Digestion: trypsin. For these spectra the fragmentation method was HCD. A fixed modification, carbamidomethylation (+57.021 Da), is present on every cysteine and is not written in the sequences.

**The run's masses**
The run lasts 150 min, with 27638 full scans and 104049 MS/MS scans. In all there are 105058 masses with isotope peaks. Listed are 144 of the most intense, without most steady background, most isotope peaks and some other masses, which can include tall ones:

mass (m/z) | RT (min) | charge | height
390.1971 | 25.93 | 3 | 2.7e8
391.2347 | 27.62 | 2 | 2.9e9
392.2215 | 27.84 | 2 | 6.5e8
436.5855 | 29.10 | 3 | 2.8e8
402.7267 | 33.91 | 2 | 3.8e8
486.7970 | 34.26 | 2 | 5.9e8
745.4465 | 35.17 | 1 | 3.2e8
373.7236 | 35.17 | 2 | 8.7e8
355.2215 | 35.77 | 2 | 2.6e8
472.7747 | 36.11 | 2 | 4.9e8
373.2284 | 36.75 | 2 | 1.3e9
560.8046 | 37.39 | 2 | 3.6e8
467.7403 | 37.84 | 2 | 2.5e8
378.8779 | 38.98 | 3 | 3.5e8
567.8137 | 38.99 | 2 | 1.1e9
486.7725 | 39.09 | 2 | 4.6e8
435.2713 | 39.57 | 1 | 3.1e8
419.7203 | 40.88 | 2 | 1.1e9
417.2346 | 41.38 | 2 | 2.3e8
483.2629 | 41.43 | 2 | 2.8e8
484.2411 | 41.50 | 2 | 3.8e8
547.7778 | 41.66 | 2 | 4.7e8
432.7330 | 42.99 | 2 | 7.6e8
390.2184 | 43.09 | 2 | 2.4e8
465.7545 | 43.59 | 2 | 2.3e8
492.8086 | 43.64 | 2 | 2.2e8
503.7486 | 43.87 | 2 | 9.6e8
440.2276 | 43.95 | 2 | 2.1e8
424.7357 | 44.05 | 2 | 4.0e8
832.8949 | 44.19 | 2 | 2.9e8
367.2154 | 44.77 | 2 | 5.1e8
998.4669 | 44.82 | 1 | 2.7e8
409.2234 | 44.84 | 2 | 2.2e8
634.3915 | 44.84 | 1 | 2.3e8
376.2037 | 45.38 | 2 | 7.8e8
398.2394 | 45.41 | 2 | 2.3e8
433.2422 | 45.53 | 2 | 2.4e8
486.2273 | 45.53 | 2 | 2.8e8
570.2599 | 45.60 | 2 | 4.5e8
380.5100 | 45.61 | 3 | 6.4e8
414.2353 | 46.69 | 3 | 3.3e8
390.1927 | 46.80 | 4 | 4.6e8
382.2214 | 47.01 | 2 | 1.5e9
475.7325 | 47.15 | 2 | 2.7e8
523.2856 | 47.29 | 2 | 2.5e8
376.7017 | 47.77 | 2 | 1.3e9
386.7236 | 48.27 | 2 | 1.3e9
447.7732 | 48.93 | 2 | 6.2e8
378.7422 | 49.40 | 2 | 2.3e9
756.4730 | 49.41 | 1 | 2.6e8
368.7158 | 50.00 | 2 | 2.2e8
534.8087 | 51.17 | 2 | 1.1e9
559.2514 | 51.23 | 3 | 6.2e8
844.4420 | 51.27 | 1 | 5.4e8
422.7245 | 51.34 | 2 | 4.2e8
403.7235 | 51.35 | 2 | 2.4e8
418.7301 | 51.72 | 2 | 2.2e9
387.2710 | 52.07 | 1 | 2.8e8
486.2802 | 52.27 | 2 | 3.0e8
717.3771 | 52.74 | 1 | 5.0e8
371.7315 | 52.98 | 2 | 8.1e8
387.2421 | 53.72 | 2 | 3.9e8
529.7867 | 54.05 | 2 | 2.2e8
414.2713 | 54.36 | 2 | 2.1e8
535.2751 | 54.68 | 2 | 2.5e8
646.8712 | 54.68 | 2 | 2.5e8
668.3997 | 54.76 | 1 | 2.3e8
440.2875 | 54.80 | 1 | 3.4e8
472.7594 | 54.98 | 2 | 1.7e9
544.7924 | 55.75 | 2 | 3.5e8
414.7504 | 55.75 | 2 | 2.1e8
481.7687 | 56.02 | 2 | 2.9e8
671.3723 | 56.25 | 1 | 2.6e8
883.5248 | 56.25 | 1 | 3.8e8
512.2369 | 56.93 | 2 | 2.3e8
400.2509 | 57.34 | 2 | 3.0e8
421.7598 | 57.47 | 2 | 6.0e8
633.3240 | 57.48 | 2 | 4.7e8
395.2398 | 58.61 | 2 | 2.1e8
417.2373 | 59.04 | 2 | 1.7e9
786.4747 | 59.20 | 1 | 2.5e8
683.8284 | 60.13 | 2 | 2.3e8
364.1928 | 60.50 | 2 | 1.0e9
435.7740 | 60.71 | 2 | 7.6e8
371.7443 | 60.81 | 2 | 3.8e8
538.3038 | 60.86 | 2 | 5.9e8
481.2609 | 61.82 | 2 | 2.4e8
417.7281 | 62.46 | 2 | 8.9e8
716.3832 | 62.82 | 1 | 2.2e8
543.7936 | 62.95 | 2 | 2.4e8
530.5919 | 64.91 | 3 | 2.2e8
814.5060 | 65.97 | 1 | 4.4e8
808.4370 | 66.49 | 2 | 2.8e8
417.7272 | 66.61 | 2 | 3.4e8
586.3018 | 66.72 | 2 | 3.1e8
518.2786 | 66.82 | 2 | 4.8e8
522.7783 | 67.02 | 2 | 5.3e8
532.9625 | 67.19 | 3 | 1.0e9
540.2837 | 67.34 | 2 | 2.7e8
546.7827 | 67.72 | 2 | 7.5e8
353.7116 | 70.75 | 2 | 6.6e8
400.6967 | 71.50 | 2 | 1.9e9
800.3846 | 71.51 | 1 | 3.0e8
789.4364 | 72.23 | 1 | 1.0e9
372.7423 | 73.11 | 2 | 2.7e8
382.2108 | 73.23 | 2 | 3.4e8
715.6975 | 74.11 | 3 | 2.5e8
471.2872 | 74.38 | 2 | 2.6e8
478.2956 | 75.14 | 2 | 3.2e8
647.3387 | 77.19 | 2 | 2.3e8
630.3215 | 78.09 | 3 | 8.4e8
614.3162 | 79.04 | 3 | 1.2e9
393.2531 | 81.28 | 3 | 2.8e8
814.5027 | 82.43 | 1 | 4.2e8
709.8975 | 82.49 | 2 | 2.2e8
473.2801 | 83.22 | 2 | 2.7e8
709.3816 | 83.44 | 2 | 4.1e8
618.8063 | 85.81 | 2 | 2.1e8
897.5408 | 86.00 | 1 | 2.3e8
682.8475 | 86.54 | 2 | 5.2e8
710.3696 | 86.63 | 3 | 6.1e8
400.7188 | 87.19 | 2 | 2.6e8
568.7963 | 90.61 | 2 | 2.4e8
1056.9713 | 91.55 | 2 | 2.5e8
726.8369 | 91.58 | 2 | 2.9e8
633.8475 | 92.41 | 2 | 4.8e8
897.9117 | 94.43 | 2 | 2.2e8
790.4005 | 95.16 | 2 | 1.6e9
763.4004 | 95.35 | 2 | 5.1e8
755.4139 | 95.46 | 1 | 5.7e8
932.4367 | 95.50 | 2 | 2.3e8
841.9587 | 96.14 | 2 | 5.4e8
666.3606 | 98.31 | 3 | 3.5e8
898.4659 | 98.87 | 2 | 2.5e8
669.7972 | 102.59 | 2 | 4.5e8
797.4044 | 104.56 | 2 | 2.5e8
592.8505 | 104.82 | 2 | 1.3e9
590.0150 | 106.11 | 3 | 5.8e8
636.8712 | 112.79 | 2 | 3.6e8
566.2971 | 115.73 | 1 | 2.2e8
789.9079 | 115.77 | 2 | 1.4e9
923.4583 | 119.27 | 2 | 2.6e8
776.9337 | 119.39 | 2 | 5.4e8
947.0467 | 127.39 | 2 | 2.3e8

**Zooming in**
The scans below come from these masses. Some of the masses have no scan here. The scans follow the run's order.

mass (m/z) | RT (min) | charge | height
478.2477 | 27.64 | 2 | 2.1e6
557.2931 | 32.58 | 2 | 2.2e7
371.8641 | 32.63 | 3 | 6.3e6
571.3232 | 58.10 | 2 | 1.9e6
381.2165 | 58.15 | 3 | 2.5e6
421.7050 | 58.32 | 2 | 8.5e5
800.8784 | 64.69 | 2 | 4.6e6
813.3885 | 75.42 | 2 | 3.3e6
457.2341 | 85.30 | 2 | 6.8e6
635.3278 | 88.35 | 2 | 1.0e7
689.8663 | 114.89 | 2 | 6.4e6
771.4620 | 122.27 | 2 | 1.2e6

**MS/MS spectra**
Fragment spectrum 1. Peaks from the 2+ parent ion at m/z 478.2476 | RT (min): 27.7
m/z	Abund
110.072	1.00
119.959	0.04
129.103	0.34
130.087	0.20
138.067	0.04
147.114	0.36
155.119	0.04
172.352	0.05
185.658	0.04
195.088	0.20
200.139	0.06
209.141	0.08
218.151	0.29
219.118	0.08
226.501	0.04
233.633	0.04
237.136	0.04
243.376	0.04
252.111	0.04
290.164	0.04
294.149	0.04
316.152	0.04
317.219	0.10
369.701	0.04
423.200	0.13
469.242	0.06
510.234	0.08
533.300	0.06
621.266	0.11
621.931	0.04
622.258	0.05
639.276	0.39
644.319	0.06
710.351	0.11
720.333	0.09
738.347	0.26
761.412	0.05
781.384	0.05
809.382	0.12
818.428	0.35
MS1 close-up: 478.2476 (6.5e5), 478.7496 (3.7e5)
What each peak is:
147.114  y1
218.151  y2
317.219  y3
533.300  y5
761.412  y7
818.428  y8
195.088  b2
423.200  b4
510.234  b5
639.276  b6
738.347  b7
809.382  b8
129.103  y1-H2O
130.087  y1-NH3
200.139  y2-H2O
316.152  y6-NH3++
290.164  b3-H2O
621.266  b6-H2O
720.333  b7-H2O
710.351  a7
781.384  a8
469.242  precursor-H2O++
110.072  imm. H
ID: HGLDSEVAK
Probability correct: 99%
Next best: -

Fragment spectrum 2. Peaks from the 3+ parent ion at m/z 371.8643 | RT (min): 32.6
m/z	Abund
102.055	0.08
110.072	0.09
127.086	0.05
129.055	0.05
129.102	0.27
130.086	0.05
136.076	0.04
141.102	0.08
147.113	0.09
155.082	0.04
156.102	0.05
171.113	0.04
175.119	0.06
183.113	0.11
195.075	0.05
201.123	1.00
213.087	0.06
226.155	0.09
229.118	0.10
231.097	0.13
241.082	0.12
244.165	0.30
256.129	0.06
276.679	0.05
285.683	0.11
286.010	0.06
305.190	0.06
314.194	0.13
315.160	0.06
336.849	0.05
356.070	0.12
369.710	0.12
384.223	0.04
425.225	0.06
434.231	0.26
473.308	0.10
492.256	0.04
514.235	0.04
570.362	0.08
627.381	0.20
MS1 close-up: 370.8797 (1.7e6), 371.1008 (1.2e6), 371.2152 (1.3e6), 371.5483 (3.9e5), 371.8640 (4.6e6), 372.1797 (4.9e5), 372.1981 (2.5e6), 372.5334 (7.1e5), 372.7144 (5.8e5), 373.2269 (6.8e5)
What each peak is:
147.113  y1
244.165  y2
473.308  y4
570.362  y5
285.683  y5++
627.381  y6
314.194  y6++
229.118  b2
129.102  y1-H2O
130.086  y1-NH3
226.155  y2-H2O
276.679  y5-H2O++
305.190  y6-H2O++
369.710  y7-H2O++
434.231  y8-H2O++
201.123  a2
127.086  int GP-CO
155.082  int GP
256.129  int GPT
384.223  int GPTK
102.055  imm. E
ID: DLEEGPTKPK
Probability correct: 99%
Next best: -

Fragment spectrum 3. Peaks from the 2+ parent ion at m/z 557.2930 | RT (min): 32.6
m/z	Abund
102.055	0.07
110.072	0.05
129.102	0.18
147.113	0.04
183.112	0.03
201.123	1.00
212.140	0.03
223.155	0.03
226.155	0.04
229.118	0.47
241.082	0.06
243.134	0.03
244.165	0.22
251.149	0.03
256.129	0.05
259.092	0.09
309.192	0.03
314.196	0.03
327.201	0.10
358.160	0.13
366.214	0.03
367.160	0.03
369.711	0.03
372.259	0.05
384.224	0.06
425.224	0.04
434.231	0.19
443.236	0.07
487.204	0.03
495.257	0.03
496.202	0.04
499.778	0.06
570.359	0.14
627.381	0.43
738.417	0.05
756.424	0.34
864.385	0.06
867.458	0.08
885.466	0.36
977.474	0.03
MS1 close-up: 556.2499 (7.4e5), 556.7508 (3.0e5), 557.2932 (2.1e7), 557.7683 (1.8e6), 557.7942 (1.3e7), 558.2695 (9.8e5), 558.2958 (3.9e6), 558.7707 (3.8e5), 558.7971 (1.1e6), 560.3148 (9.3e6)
Same neutral mass as scan 2, in a different charge state and at about the same time. Shared peaks include that scan's b2, y1, y2, y5, y6 and y6++.
What each peak is:
147.113  y1
244.165  y2
372.259  y3
570.359  y5
627.381  y6
314.196  y6++
756.424  y7
885.466  y8
443.236  y8++
499.778  y9++
229.118  b2
358.160  b3
487.204  b4
129.102  y1-H2O
226.155  y2-H2O
738.417  y7-H2O
369.711  y7-H2O++
867.458  y8-H2O
434.231  y8-H2O++
201.123  a2
241.082  int EE-H2O
243.134  int LE
256.129  int GPT
259.092  int EE
309.192  int PTK-H2O
327.201  int PTK
384.224  int GPTK
102.055  imm. E
ID: DLEEGPTKPK
Probability correct: 99%
Next best: -

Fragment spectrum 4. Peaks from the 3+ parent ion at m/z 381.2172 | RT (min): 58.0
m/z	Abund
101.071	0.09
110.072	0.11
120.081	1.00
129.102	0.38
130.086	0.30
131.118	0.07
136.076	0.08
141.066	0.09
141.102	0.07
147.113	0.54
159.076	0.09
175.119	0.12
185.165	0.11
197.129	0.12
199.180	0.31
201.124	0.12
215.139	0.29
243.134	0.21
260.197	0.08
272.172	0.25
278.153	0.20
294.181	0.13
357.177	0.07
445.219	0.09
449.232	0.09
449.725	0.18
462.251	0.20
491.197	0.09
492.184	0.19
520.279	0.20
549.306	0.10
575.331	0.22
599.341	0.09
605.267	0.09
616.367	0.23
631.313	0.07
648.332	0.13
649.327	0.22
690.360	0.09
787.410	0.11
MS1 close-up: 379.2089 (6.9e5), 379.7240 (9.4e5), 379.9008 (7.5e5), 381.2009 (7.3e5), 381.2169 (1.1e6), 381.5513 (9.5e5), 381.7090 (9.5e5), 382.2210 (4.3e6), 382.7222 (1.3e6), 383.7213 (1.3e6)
What each peak is:
147.113  y1
294.181  y2
787.410  y7
129.102  y1-H2O
130.086  y1-NH3
449.232  y8-H2O++
449.725  y8-NH3++
199.180  a2
101.071  imm. Q
110.072  imm. H
120.081  imm. F
ID: IIQAGHDIFK
Probability correct: 75%
Next best: -

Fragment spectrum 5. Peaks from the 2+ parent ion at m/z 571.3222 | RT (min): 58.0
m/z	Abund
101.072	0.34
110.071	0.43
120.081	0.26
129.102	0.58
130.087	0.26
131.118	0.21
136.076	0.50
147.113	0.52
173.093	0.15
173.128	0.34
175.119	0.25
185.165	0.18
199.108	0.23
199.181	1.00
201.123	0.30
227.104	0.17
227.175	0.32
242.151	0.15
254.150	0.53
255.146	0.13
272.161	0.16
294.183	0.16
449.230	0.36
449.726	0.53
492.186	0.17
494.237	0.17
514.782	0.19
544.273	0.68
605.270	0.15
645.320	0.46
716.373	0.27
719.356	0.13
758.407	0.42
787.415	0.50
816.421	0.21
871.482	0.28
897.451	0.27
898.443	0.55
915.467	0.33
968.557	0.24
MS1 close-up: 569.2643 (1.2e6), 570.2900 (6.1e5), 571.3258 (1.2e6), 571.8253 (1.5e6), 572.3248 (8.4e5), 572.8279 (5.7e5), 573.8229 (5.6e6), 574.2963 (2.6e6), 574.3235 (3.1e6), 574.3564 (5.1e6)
What each peak is:
147.113  y1
294.183  y2
716.373  y6
787.415  y7
915.467  y8
514.782  y9++
227.175  b2
129.102  y1-H2O
130.087  y1-NH3
897.451  y8-H2O
898.443  y8-NH3
449.230  y8-H2O++
449.726  y8-NH3++
199.181  a2
242.151  int IQ
101.072  imm. Q
110.071  imm. H
120.081  imm. F
ID: IIQAGHDIFK
Probability correct: 99%
Next best: -

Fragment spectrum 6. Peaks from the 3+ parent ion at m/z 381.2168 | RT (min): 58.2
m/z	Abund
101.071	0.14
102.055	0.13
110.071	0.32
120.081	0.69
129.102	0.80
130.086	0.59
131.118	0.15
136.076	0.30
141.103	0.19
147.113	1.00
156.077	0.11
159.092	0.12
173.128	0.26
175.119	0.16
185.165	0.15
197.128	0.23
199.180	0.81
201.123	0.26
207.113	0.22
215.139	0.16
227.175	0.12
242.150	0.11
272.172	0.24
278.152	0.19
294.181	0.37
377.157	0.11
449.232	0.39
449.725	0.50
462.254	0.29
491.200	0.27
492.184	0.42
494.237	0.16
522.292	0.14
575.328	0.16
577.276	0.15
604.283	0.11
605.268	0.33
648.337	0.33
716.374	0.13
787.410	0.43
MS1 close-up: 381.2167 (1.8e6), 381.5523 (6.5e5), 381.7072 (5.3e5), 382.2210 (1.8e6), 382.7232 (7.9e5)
The same neutral mass as scan 5, at another charge and at about the same time. Recurring here: that scan's b2, y1, y2, y6 and y7.
What each peak is:
147.113  y1
294.181  y2
522.292  y4
716.374  y6
787.410  y7
227.175  b2
129.102  y1-H2O
130.086  y1-NH3
449.232  y8-H2O++
449.725  y8-NH3++
199.180  a2
242.150  int IQ
101.071  imm. Q
110.071  imm. H
120.081  imm. F
ID: IIQAGHDIFK
Probability correct: 99%
Next best: -

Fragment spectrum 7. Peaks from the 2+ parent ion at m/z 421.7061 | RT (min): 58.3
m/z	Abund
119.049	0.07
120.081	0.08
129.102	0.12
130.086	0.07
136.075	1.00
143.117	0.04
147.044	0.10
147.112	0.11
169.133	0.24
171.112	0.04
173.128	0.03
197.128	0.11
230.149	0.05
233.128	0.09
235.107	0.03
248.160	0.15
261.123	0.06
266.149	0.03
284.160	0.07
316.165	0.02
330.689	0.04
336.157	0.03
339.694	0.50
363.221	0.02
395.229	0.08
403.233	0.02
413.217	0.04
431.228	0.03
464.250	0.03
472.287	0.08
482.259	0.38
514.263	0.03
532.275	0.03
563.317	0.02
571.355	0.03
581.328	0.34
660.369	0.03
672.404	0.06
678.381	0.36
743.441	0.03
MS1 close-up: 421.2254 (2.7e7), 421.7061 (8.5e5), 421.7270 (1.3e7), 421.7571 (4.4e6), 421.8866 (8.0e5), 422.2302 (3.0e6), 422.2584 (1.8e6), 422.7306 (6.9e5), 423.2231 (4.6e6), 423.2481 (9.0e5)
What each peak is: none
ID: unidentified

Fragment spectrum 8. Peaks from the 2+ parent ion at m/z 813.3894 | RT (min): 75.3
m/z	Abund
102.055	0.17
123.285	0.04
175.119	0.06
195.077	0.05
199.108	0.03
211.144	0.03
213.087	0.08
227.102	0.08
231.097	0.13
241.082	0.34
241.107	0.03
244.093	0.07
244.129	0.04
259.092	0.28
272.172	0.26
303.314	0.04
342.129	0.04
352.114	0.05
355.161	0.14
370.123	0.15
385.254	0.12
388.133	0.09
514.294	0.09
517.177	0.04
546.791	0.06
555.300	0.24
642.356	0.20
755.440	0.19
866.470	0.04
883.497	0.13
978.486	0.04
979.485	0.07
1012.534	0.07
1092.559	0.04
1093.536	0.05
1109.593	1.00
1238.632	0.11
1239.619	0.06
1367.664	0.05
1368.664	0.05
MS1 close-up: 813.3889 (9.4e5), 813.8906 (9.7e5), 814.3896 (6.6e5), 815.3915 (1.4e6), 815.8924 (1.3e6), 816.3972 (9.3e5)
What each peak is:
175.119  y1
272.172  y2
385.254  y3
514.294  y4
642.356  y5
755.440  y6
883.497  y7
1012.534  y8
1109.593  y9
555.300  y9++
1238.632  y10
1367.664  y11
259.092  b2
388.133  b3
517.177  b4
866.470  y7-NH3
1092.559  y9-NH3
546.791  y9-NH3++
241.082  b2-H2O
370.123  b3-H2O
102.055  a1
231.097  a2
199.108  int EP-CO
211.144  int LP
227.102  int EP
355.161  int PEQ
1368.664  y11 isotope
ID: EEEEPEQLQELPR
Probability correct: 99%
Next best: -

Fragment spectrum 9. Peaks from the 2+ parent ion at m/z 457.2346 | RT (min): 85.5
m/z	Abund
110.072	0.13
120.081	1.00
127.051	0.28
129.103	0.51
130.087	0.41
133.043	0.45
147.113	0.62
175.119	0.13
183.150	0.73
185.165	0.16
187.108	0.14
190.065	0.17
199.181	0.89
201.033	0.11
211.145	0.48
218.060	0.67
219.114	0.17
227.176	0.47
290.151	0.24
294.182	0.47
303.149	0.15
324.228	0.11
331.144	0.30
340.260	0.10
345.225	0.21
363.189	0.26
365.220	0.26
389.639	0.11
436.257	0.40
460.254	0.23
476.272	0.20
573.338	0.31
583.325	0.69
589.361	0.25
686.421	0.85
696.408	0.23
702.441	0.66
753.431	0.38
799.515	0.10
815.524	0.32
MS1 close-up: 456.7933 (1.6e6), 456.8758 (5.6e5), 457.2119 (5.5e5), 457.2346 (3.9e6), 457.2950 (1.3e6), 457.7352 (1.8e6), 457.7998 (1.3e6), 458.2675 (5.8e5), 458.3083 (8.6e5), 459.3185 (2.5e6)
What each peak is:
147.113  y1
294.182  y2
365.220  y3
436.257  y4
583.325  y5
696.408  y6
753.431  y7
218.060  b2
331.144  b3
129.103  y1-H2O
130.087  y1-NH3
133.043  a1
190.065  a2
303.149  a3
219.114  int FA
290.151  int FAA
120.081  imm. F
ID: CGIFAAFK
Probability correct: 99%
Next best: -

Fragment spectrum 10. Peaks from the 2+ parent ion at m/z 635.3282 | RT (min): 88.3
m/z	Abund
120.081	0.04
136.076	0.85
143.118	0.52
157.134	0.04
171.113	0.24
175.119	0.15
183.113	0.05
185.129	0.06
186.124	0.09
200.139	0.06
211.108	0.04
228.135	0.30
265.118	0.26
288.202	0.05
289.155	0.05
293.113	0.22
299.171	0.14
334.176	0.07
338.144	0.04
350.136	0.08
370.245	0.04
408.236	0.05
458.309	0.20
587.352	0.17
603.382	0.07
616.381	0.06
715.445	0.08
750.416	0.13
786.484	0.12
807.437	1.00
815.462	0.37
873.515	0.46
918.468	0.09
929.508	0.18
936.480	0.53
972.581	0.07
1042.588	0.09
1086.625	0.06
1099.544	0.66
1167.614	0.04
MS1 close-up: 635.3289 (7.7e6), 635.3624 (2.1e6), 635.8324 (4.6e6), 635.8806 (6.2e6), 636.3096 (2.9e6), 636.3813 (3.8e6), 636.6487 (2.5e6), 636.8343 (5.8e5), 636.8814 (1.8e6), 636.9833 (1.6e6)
What each peak is:
175.119  y1
288.202  y2
458.309  y4
587.352  y5
750.416  y6
807.437  y7
936.480  y8
1099.544  y9
171.113  b2
334.176  b3
918.468  y8-H2O
143.118  a2
265.118  int YE-CO
293.113  int YE
350.136  int YEG
136.076  imm. Y
ID: AVYEGYEGLLR
Probability correct: 99%
Next best: -

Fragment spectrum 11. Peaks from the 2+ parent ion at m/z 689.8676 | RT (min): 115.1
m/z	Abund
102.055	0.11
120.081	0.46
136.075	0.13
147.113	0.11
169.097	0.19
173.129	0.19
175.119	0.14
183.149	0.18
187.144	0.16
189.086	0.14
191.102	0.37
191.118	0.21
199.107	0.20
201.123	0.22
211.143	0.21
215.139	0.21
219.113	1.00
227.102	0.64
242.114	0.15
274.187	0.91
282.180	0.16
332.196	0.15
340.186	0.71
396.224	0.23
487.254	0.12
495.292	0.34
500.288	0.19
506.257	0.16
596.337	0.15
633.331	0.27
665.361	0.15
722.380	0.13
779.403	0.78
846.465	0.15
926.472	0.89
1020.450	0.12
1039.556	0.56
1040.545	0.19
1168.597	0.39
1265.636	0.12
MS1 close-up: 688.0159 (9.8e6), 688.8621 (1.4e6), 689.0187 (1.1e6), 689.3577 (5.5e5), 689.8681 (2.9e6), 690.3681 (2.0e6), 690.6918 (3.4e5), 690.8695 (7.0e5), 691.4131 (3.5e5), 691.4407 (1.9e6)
What each peak is:
175.119  y1
274.187  y2
665.361  y5
722.380  y6
779.403  y7
926.472  y8
1039.556  y9
1168.597  y10
633.331  y11++
211.143  b2
340.186  b3
183.149  a2
199.107  int PE-CO
227.102  int PE
487.254  int PELF
102.055  imm. E
120.081  imm. F
136.075  imm. Y
ID: IPELFGGYIDVR
Probability correct: 90%
Next best: -

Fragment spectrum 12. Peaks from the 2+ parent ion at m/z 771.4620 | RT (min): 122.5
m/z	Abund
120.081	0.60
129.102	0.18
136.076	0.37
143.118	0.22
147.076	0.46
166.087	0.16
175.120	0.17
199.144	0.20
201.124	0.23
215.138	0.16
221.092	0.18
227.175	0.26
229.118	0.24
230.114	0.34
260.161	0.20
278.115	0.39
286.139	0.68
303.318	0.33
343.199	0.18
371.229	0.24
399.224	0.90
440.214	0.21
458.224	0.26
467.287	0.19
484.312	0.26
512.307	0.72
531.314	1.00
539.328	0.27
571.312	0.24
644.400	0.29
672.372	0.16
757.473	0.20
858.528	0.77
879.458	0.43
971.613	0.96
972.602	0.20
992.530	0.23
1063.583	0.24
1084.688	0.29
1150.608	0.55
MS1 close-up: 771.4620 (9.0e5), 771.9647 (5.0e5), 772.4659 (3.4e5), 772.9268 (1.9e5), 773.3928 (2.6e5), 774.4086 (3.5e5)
What each peak is:
531.314  y5
644.400  y6
757.473  y7
858.528  y8
971.613  y9
1084.688  y10
229.118  b2
458.224  b4
571.312  b5
129.102  y1-H2O
440.214  b4-H2O
201.124  a2
343.199  int TQL
ID: LDTQLITLLPSSLK
Probability correct: 99%
Next best: -

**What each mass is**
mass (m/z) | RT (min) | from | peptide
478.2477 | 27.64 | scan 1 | HGLDSEVAK
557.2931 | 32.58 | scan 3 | DLEEGPTKPK
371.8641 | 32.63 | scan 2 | DLEEGPTKPK
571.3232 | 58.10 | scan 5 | IIQAGHDIFK
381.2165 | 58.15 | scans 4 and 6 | IIQAGHDIFK
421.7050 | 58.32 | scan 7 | unlabelled
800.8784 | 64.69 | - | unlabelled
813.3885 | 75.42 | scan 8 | EEEEPEQLQELPR
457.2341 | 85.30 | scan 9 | CGIFAAFK
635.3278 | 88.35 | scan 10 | AVYEGYEGLLR
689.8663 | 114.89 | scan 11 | IPELFGGYIDVR
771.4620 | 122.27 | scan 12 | LDTQLITLLPSSLK